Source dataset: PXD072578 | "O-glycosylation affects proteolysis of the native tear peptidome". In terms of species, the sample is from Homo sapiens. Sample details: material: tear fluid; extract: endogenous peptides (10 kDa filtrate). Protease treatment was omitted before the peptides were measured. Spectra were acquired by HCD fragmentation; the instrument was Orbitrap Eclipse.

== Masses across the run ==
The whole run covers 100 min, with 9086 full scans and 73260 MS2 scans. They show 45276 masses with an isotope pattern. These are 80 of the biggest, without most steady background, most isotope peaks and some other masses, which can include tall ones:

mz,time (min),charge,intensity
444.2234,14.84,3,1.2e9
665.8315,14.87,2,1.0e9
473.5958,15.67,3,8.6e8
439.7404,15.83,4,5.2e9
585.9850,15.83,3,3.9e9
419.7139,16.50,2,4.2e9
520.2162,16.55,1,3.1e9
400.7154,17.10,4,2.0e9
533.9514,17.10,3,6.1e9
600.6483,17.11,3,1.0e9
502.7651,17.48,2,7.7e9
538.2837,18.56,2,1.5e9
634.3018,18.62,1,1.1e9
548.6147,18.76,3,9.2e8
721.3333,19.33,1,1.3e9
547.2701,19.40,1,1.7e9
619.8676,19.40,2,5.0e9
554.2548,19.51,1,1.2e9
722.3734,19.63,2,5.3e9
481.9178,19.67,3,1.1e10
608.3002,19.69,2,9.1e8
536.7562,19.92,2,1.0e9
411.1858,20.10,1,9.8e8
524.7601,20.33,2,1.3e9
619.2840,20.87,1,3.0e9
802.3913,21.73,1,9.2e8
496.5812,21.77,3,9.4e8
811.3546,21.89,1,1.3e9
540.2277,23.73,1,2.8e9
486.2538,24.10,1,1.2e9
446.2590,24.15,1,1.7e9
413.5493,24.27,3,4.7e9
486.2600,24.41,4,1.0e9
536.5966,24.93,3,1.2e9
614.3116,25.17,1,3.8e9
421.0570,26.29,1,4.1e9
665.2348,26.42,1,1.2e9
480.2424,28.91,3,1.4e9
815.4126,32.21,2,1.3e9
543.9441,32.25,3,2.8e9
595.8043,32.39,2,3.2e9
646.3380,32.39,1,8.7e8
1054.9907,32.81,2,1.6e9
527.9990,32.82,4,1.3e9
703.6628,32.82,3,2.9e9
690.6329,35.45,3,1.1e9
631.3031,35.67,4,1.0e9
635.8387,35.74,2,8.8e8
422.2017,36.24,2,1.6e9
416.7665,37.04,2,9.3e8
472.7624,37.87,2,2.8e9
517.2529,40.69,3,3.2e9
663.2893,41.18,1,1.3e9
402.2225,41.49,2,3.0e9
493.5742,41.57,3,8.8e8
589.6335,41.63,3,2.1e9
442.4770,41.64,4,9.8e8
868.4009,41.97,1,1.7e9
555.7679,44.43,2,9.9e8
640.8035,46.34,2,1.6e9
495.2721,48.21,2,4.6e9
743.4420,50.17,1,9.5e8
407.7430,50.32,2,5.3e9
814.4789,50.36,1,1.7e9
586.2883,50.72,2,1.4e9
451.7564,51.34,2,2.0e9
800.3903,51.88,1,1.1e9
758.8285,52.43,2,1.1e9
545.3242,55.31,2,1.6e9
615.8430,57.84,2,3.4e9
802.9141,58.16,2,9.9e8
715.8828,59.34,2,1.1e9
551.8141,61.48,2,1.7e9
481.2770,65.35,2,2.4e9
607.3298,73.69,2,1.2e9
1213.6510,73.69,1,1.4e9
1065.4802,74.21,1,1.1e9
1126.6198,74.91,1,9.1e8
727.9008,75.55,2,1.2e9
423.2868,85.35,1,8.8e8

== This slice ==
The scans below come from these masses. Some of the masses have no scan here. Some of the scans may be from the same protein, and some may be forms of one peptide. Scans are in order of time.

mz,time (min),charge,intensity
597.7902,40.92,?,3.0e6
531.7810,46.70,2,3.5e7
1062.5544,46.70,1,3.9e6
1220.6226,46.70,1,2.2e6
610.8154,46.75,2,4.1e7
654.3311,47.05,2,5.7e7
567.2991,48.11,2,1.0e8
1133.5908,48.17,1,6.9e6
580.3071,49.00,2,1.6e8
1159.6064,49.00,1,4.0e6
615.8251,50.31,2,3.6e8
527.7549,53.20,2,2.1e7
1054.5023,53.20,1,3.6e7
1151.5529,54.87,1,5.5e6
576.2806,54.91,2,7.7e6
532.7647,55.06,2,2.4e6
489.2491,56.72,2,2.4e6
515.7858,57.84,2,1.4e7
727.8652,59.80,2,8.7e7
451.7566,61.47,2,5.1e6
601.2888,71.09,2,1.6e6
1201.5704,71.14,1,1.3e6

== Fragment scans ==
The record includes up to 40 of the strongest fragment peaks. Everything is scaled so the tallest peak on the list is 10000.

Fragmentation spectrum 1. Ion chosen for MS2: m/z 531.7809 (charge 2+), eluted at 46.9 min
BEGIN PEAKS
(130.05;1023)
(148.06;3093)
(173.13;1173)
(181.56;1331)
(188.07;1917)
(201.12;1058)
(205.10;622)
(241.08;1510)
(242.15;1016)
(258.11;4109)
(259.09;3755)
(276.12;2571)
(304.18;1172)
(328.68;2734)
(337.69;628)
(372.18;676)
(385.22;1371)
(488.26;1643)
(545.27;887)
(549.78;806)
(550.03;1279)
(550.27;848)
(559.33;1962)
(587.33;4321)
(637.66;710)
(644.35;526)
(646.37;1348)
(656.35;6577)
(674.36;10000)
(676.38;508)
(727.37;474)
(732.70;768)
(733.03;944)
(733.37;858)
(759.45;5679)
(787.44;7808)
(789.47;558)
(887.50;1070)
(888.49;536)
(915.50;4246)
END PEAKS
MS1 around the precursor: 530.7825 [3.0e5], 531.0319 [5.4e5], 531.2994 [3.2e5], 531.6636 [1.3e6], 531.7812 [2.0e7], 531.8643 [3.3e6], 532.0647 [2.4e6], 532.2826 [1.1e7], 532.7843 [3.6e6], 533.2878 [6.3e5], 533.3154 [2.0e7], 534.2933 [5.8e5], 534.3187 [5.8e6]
What each peak is:
674.36	b6
787.44	b7
656.35	b6-H2O
759.45	a7
587.33	b5
915.50	b8
258.11	y2-H2O
259.09	y2-NH3
148.06	y1
328.68	b6-H2O++
276.12	y2
559.33	a5
488.26	b4
385.22	b7-H2O++
646.37	a6
173.13	int SL-CO
304.18	b2
887.50	a8
201.12	int SL
130.05	y1-H2O
242.15	int LQ
372.18	y3-NH3
337.69	b6++
Likeliest peptide: RFPSVSLQE 99%

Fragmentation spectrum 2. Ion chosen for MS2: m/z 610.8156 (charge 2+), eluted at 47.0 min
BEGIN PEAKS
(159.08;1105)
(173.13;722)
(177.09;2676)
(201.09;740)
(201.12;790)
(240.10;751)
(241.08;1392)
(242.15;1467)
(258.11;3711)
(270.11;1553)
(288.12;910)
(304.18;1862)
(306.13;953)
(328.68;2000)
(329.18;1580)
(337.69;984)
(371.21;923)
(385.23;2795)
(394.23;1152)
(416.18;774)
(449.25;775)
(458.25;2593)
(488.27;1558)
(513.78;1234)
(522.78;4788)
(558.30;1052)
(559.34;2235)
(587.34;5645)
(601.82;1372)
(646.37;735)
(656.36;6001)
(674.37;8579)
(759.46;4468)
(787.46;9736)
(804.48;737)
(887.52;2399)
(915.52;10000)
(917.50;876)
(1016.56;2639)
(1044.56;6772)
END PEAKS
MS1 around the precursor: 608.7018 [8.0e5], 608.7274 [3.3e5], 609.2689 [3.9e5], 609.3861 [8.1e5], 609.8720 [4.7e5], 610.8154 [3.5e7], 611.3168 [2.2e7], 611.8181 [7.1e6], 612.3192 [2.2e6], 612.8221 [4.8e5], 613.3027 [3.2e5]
Relative to scan 1, the neutral mass is about 158.07 Da heavier. Recurring here: that scan's b2, b4, b5, b6, b6++, b7 and b8. Shifted by that mass: scan 1's y1 to 306.13 (y3 here).
What each peak is:
915.52	b8
787.46	b7
674.37	b6
1044.56	b9
656.36	b6-H2O
587.34	b5
522.78	b9++
759.46	a7
258.11	int QE
385.23	b7-H2O++
177.09	y2
1016.56	a9
887.52	a8
559.34	a5
328.68	b6-H2O++
304.18	b2
329.18	b6-NH3++
488.27	b4
242.15	int LQ
601.82	precursor-H2O++
513.78	b9-H2O++
394.23	b7++
159.08	y2-H2O
558.30	b10++
337.69	b6++
306.13	y3
288.12	y3-H2O
201.12	int SL
416.18	y4-H2O
240.10	int QE-H2O
646.37	a6
173.13	int SL-CO
Likeliest peptide: RFPSVSLQEAS 99%

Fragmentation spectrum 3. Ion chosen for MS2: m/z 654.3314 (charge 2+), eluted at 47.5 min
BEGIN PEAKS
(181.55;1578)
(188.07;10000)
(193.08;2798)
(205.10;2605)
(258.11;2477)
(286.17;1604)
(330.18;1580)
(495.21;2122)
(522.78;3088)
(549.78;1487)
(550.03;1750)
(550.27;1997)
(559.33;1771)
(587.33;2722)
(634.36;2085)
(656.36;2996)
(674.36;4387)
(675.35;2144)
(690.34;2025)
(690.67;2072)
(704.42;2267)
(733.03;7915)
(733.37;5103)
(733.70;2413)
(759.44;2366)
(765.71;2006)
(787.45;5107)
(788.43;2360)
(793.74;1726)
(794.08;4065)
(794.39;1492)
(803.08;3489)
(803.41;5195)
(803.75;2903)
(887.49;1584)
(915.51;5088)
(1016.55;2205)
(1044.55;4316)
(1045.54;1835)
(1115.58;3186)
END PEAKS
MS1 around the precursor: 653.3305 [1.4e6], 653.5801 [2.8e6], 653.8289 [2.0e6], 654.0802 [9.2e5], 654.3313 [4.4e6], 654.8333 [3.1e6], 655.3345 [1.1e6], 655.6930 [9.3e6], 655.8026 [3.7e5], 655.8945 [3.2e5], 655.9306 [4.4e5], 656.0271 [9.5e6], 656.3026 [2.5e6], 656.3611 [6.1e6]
Compared with scan 2, this peptide measures about 87.03 Da heavier. Shared peaks include that scan's b5, b6, b7, b8, b9 and b9++.
What each peak is:
787.45	b7
915.51	b8
674.36	b6
1044.55	b9
1115.58	b10
522.78	b9++
656.36	b6-H2O
193.08	y2
587.33	b5
1016.55	a9
549.78	b10-NH3++
Likeliest peptide: RFPSVSLQEASS 99%

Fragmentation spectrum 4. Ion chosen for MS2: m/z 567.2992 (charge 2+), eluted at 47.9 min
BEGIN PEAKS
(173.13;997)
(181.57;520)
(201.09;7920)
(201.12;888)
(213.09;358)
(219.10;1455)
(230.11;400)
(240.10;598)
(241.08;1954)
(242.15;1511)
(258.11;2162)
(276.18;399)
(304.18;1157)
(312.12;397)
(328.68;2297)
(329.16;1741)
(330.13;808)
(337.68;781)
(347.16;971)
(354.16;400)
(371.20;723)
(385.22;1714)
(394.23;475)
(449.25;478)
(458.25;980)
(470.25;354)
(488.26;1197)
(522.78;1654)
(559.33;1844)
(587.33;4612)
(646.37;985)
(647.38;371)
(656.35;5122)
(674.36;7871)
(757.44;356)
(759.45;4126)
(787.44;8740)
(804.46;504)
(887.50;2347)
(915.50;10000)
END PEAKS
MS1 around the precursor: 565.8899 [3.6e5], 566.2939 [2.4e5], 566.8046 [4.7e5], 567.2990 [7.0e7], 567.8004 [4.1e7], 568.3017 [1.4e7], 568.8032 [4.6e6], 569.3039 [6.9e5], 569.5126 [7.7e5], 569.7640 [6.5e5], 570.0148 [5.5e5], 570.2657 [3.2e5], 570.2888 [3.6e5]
Relative to scan 1, this peptide measures about 71.04 Da heavier. Shared peaks include scan 1's b2, b4, b5, b6, b6++, b7 and b8. Shifted by that mass: scan 1's y1 to 219.10 (y2 here), y2 to 347.16 (y3 here).
What each peak is:
915.50	b8
787.44	b7
201.09	y2-H2O
674.36	b6
656.35	b6-H2O
587.33	b5
759.45	a7
887.50	a8
328.68	b6-H2O++
258.11	int QE
559.33	a5
385.22	b7-H2O++
522.78	b9++
242.15	int LQ
219.10	y2
488.26	b4
304.18	b2
173.13	int SL-CO
646.37	a6
347.16	y3
201.12	int SL
330.13	y3-NH3
337.68	b6++
240.10	int QE-H2O
449.25	b8-H2O++
394.23	b7++
230.11	int QE-CO
276.18	a2
470.25	b4-H2O
Likeliest peptide: RFPSVSLQEA 99%

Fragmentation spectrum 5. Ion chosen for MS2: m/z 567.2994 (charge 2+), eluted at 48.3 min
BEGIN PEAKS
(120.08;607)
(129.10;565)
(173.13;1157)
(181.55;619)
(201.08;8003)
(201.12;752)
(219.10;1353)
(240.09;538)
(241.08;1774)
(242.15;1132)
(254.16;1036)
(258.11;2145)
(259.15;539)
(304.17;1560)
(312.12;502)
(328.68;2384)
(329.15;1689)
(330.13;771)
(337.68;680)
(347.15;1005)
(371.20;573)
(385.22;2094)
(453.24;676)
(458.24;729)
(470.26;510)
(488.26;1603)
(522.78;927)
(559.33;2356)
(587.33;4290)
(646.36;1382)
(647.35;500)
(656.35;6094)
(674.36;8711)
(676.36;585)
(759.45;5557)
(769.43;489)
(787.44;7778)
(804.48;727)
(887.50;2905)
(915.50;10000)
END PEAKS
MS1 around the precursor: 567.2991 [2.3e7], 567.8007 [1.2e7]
Same precursor as scan 4 and at about the same time. The peaks in common include that scan's b5, b6, b6++, b7, b8, b9++, y2 and y3.
What each peak is:
915.50	b8
674.36	b6
201.08	y2-H2O
787.44	b7
656.35	b6-H2O
759.45	a7
587.33	b5
887.50	a8
328.68	b6-H2O++
559.33	a5
258.11	int QE
385.22	b7-H2O++
488.26	b4
304.17	b2
219.10	y2
173.13	int SL-CO
242.15	int LQ
347.15	y3
522.78	b9++
330.13	y3-NH3
201.12	int SL
337.68	b6++
120.08	F immonium
240.09	int QE-H2O
769.43	b7-H2O
Likeliest peptide: RFPSVSLQEA 99%

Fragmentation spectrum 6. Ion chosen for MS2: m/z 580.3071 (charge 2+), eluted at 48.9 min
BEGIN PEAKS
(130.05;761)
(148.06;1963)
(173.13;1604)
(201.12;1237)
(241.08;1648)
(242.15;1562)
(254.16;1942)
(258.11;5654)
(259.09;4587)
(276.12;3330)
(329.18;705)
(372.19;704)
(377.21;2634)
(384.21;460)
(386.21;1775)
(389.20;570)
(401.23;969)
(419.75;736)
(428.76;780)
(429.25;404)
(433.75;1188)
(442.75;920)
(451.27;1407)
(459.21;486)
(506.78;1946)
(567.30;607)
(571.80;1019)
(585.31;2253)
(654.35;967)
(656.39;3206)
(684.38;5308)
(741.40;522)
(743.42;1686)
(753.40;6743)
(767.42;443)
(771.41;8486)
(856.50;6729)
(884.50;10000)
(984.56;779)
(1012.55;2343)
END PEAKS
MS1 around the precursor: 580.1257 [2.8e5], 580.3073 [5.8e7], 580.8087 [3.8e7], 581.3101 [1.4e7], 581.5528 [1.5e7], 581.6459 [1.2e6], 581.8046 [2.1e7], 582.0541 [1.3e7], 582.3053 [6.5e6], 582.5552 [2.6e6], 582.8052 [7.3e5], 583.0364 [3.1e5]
Against scan 1, the neutral mass is about 97.05 Da heavier. The peaks in common include scan 1's y1 and y2. Shifted by that mass, divided by the ion's charge: scan 1's b2 to 401.23 (b3 here), b4 to 585.31 (b5 here), b5 to 684.38 (b6 here), b6 to 771.41 (b7 here), b6++ to 386.21 (b7++ here).
What each peak is:
884.50	b8
771.41	b7
753.40	b7-H2O
856.50	a8
258.11	y2-H2O
684.38	b6
259.09	y2-NH3
276.12	y2
656.39	a6
377.21	b7-H2O++
1012.55	b9
585.31	b5
148.06	y1
506.78	b9++
254.16	b2
386.21	b7++
743.42	a7
173.13	int SL-CO
242.15	int LQ
201.12	int SL
433.75	b8-H2O++
571.80	precursor-NH3++
401.23	b3
442.75	b8++
984.56	a9
130.05	y1-H2O
329.18	int SLQ
567.30	b5-H2O
389.20	y3
459.21	y4-NH3
384.21	b3-NH3
Likeliest peptide: PRFPSVSLQE 99%

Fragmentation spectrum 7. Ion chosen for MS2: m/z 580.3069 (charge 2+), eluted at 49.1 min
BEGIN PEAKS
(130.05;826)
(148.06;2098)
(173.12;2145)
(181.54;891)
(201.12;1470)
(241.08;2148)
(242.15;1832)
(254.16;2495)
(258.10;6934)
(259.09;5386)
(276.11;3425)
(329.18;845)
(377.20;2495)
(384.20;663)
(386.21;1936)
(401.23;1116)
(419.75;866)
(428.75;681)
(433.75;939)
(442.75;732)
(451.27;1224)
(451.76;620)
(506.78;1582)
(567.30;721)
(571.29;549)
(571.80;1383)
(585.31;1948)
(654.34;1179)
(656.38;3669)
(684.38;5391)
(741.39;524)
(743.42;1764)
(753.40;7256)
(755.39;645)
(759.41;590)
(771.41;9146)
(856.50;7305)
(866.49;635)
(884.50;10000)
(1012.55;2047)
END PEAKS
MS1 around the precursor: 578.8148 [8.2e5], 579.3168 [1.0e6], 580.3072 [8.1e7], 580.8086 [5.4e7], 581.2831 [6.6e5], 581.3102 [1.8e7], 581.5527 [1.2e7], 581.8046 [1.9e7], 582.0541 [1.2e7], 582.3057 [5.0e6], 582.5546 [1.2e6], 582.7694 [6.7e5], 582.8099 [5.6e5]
Same precursor as scan 6 and at about the same time. The peaks in common include that scan's b7, b7++, b8, b8++, b9, b9++, y1 and y2.
What each peak is:
884.50	b8
771.41	b7
856.50	a8
753.40	b7-H2O
258.10	y2-H2O
684.38	b6
259.09	y2-NH3
656.38	a6
276.11	y2
254.16	b2
377.20	b7-H2O++
148.06	y1
1012.55	b9
585.31	b5
386.21	b7++
743.42	a7
506.78	b9++
571.80	precursor-NH3++
401.23	b3
433.75	b8-H2O++
329.18	int SLQ
130.05	y1-H2O
442.75	b8++
567.30	b5-H2O
384.20	b3-NH3
866.49	b8-H2O
571.29	precursor-H2O++
741.39	y7-H2O
Likeliest peptide: PRFPSVSLQE 99%

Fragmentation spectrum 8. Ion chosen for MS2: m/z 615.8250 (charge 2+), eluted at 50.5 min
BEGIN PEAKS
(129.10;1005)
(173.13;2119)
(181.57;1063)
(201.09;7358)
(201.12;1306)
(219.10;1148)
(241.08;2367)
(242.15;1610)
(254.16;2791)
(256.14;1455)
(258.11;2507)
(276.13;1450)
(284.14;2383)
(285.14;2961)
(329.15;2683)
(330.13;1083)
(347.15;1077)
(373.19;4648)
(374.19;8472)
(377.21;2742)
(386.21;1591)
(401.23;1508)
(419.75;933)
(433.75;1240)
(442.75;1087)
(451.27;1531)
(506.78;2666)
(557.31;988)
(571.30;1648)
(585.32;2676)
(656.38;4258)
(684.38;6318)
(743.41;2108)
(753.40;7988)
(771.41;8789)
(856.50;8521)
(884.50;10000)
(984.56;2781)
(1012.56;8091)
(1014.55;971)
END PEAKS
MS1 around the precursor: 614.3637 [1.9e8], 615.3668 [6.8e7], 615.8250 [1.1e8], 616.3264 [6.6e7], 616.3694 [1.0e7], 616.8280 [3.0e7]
Against scan 6, the neutral mass is about 71.04 Da heavier. The peaks in common include scan 6's b5, b6, b7, b7++, b8, b8++, b9 and b9++. Moved by the same mass: that scan's y1 to 219.10 (y2 here), y2 to 347.15 (y3 here).
What each peak is:
884.50	b8
771.41	b7
856.50	a8
1012.56	b9
753.40	b7-H2O
201.09	y2-H2O
684.38	b6
656.38	a6
254.16	b2
984.56	a9
377.21	b7-H2O++
329.15	y3-H2O
585.32	b5
506.78	b9++
258.11	int QE
173.13	int SL-CO
571.30	b10++
242.15	int LQ
386.21	b7++
401.23	b3
201.12	int SL
433.75	b8-H2O++
219.10	y2
442.75	b8++
330.13	y3-NH3
347.15	y3
Likeliest peptide: PRFPSVSLQEA 99%

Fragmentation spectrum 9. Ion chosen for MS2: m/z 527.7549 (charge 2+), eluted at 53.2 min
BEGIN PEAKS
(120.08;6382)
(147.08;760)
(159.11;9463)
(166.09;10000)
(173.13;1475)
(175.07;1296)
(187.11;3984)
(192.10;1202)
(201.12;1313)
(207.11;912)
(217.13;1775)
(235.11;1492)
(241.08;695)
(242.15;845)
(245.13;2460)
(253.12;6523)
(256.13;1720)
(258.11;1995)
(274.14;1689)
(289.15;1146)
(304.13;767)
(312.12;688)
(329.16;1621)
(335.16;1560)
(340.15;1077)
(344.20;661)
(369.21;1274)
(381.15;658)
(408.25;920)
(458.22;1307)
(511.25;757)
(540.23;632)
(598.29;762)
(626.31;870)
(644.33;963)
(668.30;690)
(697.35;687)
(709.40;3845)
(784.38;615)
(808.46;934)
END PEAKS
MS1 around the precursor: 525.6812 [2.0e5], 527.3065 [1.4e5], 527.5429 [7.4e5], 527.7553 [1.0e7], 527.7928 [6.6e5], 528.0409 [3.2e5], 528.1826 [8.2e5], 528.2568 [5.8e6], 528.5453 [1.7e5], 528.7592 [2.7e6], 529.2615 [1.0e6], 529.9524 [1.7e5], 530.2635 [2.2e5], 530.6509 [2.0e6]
What each peak is:
166.09	y1
159.11	a2
253.12	y2
120.08	F immonium
187.11	b2
258.11	int QE
256.13	b3-H2O
274.14	b3
235.11	y2-H2O
173.13	int SL-CO
201.12	int SL
458.22	int SLQE
175.07	int SS
369.21	b4-H2O
340.15	y3
644.33	b6
626.31	b6-H2O
242.15	int LQ
147.08	int SS-CO
668.30	y6
697.35	b7-H2O
540.23	y5
784.38	b8-H2O
Likeliest peptide: SVSLQEASSF 99%

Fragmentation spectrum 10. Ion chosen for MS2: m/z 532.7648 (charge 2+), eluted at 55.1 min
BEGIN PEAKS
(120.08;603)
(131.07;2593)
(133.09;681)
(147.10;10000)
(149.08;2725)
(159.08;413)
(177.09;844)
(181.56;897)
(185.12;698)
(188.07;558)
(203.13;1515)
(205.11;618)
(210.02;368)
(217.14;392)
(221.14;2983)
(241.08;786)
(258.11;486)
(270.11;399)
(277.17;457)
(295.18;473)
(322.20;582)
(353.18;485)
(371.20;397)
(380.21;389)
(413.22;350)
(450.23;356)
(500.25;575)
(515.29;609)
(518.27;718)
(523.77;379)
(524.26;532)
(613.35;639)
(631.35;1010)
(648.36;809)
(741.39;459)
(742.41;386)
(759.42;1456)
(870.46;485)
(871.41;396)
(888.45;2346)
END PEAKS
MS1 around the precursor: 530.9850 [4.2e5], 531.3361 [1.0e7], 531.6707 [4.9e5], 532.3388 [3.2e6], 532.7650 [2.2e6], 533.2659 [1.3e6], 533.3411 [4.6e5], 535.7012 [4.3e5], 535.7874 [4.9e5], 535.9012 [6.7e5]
Compared with scan 2, the neutral mass is about 156.10 Da lighter. Shared peaks include that scan's y2. Moved by the same mass: that scan's b7 to 631.35 (b6 here), b8 to 759.42 (b7 here), b9 to 888.45 (b8 here).
What each peak is:
888.45	b8
759.42	b7
631.35	b6
177.09	y2
120.08	F immonium
500.25	b5-H2O
524.26	precursor-NH3++
741.39	b7-H2O
159.08	y2-H2O
871.41	b8-NH3
217.14	a2
523.77	precursor-H2O++
413.22	b4-H2O
Likeliest peptide: FPSVSLQEAS 65%

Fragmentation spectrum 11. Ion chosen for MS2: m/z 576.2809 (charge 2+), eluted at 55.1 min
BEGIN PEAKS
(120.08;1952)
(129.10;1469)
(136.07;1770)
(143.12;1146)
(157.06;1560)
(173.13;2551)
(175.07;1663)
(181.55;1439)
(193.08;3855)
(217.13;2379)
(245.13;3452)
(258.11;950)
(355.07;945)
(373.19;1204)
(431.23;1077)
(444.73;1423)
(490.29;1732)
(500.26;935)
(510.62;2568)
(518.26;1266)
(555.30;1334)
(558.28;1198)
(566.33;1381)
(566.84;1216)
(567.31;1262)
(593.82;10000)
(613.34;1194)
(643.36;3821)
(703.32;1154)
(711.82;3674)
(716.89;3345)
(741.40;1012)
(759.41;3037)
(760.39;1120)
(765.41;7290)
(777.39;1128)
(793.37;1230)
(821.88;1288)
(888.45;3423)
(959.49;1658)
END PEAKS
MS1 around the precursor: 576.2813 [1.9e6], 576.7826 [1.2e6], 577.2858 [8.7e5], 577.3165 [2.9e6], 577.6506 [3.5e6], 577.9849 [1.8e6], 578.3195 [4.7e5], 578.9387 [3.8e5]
Compared with scan 3, this peptide measures about 156.10 Da lighter. Shared peaks include scan 3's y2. Moved by the same mass: scan 3's b5 to 431.23 (b4 here), b6 to 518.26 (b5 here), b8 to 759.41 (b7 here), b9 to 888.45 (b8 here), b10 to 959.49 (b9 here).
What each peak is:
193.08	y2
245.13	b2
888.45	b8
759.41	b7
217.13	a2
120.08	F immonium
175.07	y2-H2O
959.49	b9
518.26	b5
613.34	b6-H2O
431.23	b4
741.40	b7-H2O
500.26	b5-H2O
Likeliest peptide: FPSVSLQEASS 99%

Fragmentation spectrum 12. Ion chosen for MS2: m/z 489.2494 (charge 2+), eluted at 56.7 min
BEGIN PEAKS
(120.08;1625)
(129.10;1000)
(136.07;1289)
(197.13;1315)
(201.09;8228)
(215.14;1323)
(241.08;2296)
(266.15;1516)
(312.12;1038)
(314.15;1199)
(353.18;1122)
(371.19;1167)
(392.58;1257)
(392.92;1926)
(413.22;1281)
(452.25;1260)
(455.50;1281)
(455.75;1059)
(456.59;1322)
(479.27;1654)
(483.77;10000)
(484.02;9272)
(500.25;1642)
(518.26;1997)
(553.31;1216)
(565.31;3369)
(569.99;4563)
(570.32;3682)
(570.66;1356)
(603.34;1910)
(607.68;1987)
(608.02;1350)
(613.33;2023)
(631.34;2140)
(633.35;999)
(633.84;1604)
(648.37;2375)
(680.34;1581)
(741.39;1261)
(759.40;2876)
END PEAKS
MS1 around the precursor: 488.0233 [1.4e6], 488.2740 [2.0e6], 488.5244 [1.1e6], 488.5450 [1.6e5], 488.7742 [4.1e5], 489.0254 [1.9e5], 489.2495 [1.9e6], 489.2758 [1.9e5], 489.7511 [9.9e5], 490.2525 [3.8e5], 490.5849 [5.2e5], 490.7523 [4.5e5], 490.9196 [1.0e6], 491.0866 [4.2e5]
Relative to scan 4, the neutral mass is about 156.10 Da lighter. Shifted by that mass: that scan's b6 to 518.26 (b5 here), b7 to 631.34 (b6 here), b8 to 759.40 (b7 here).
What each peak is:
201.09	y2-H2O
759.40	b7
631.34	b6
613.33	b6-H2O
518.26	b5
500.25	b5-H2O
120.08	F immonium
413.22	b4-H2O
741.39	b7-H2O
314.15	b3-H2O
371.19	int LQE
353.18	int LQE-H2O
Likeliest peptide: FPSVSLQEA 80%

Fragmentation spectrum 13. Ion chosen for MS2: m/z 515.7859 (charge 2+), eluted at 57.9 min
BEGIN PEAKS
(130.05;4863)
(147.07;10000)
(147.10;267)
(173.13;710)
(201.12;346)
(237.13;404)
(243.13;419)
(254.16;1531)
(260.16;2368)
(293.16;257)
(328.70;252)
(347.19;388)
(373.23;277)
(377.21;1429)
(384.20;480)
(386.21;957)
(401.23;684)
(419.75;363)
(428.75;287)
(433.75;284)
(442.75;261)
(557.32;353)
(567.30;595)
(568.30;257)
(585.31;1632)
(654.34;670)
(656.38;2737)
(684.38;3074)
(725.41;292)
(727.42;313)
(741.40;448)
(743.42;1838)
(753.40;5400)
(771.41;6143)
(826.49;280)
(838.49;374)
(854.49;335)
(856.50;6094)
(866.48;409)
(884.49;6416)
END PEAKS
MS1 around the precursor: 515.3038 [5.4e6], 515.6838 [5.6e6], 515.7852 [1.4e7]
Against scan 7, this peptide measures about 129.04 Da lighter. The peaks in common include that scan's b2, b3, b5, b6, b7, b7++, b8 and b8++. Moved by the same mass: scan 7's y2 to 147.07 (y1 here).
What each peak is:
147.07	y1
884.49	b8
771.41	b7
856.50	a8
753.40	b7-H2O
130.05	y1-NH3
684.38	b6
656.38	a6
260.16	y2
743.42	a7
585.31	b5
254.16	b2
377.21	b7-H2O++
386.21	b7++
173.13	int SL-CO
401.23	b3
567.30	b5-H2O
384.20	b3-NH3
243.13	y2-NH3
866.48	b8-H2O
237.13	b2-NH3
347.19	y3
557.32	a5
201.12	int SL
433.75	b8-H2O++
373.23	a3
442.75	b8++
293.16	b5++
Likeliest peptide: PRFPSVSLQ 99%

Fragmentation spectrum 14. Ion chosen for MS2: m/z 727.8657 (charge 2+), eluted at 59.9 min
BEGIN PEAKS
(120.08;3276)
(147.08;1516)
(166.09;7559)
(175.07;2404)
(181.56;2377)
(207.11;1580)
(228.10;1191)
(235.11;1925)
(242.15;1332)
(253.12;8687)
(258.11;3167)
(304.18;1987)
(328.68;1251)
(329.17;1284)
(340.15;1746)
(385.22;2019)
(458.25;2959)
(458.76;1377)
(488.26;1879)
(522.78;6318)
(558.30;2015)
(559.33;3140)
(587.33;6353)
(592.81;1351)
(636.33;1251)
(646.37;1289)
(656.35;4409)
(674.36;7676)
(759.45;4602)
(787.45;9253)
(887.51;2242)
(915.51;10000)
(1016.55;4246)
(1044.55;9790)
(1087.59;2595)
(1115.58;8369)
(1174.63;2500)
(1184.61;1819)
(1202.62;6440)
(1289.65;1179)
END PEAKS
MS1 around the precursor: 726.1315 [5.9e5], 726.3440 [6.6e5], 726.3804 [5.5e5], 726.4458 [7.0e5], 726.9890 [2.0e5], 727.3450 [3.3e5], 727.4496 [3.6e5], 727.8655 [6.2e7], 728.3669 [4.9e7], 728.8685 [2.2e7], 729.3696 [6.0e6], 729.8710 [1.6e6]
Relative to scan 3, this peptide measures about 147.07 Da heavier. Shared peaks include scan 3's b5, b6, b7, b8, b9, b9++ and b10. Moved by the same mass: that scan's y2 to 340.15 (y3 here).
What each peak is:
915.51	b8
1044.55	b9
787.45	b7
253.12	y2
1115.58	b10
674.36	b6
166.09	y1
1202.62	b11
587.33	b5
522.78	b9++
759.45	a7
656.35	b6-H2O
1016.55	a9
120.08	F immonium
258.11	int QE
559.33	a5
458.25	b8++
1087.59	a10
1174.63	a11
175.07	int SS
887.51	a8
385.22	b7-H2O++
558.30	b10++
304.18	b2
235.11	y2-H2O
488.26	b4
1184.61	b11-H2O
340.15	y3
147.08	int SS-CO
592.81	b11-H2O++
242.15	int LQ
646.37	a6
329.17	b6-NH3++
328.68	b6-H2O++
636.33	b12-H2O++
1289.65	b12
Likeliest peptide: RFPSVSLQEASSF 99%

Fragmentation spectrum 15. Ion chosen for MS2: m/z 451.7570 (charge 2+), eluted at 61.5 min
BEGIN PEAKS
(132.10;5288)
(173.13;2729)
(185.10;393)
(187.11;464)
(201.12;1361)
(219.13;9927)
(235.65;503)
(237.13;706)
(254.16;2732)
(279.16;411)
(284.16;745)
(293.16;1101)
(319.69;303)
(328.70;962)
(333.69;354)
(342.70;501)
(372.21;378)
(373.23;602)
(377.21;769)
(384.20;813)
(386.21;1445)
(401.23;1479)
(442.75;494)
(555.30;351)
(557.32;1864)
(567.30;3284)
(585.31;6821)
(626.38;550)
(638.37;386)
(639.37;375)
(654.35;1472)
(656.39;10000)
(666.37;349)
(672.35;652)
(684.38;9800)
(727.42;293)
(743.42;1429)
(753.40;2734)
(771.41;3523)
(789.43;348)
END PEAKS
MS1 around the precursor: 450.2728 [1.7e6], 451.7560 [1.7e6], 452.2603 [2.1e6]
Against scan 13, this peptide measures about 128.06 Da lighter. Shared peaks include scan 13's b2, b3, b5, b5++, b6, b7 and b7++. Shifted by that mass: that scan's y2 to 132.10 (y1 here), y3 to 219.13 (y2 here).
What each peak is:
656.39	a6
219.13	y2
684.38	b6
585.31	b5
132.10	y1
771.41	b7
567.30	b5-H2O
753.40	b7-H2O
254.16	b2
557.32	a5
401.23	b3
386.21	b7++
743.42	a7
201.12	y2-H2O
293.16	b5++
384.20	b3-NH3
377.21	b7-H2O++
284.16	b5-H2O++
237.13	b2-NH3
373.23	a3
342.70	b6++
442.75	precursor-H2O++
187.11	int SV
333.69	b6-H2O++
666.37	b6-H2O
Likeliest peptide: PRFPSVSL 99%

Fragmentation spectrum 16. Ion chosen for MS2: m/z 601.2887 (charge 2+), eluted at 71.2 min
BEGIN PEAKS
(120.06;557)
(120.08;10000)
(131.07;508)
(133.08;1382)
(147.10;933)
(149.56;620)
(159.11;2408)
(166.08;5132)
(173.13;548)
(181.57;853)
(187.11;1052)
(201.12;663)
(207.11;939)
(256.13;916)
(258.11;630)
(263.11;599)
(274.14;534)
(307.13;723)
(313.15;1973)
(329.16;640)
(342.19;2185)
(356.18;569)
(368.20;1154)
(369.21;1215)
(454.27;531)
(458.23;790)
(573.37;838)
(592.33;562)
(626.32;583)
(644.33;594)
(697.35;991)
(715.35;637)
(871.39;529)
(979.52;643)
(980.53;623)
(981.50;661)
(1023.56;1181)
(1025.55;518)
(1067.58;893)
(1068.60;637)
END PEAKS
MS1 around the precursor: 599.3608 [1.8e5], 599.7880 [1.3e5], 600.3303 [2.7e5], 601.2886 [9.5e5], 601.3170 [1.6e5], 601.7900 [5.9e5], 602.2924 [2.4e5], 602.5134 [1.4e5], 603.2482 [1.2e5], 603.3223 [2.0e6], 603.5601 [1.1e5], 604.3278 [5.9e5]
Against scan 9, this peptide measures about 147.07 Da heavier. Recurring here: that scan's b2, b3, b6 and y1.
What each peak is:
120.08	F immonium
166.08	y1
159.11	a2
313.15	y2
369.21	b4-H2O
187.11	b2
697.35	b7-H2O
256.13	b3-H2O
201.12	int SL
715.35	b7
258.11	int QE
644.33	b6
626.32	b6-H2O
173.13	int SL-CO
274.14	b3
Likeliest peptide: SVSLQEASSFF 99%

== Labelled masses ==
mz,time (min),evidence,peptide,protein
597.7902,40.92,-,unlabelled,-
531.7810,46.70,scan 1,RFPSVSLQE,PRR4
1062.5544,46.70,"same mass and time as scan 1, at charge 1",RFPSVSLQE,PRR4
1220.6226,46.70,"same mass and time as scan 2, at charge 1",RFPSVSLQEAS,PRR4
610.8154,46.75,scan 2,RFPSVSLQEAS,PRR4
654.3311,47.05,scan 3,RFPSVSLQEASS,PRR4
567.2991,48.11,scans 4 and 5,RFPSVSLQEA,PRR4
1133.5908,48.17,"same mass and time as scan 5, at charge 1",RFPSVSLQEA,PRR4
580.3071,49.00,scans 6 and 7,PRFPSVSLQE,PRR4
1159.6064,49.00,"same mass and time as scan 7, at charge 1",PRFPSVSLQE,PRR4
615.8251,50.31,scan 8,PRFPSVSLQEA,PRR4
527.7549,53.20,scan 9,SVSLQEASSF,PRR4
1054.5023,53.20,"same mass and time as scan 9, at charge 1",SVSLQEASSF,PRR4
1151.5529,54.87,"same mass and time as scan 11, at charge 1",FPSVSLQEASS,PRR4
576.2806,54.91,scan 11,FPSVSLQEASS,PRR4
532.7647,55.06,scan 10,FPSVSLQEAS (uncertain),"PRR4, if the peptide is right"
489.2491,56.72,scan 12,FPSVSLQEA (uncertain),"PRR4, if the peptide is right"
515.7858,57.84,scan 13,PRFPSVSLQ,PRR4
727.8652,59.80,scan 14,RFPSVSLQEASSF,PRR4
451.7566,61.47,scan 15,PRFPSVSL,PRR4
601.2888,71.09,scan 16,SVSLQEASSFF,PRR4
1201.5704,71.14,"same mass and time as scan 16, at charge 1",SVSLQEASSFF,PRR4

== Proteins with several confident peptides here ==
- Scans 1, 2, 3, 4, 5, 6, 7, 8, 9, 11, 13, 14, 15 and 16: 12 peptides of Proline-rich protein 4 (PRR4, Q16378). These scans cover residues 105-119 of its 134 residues. Scans 10 and 12 may belong here too.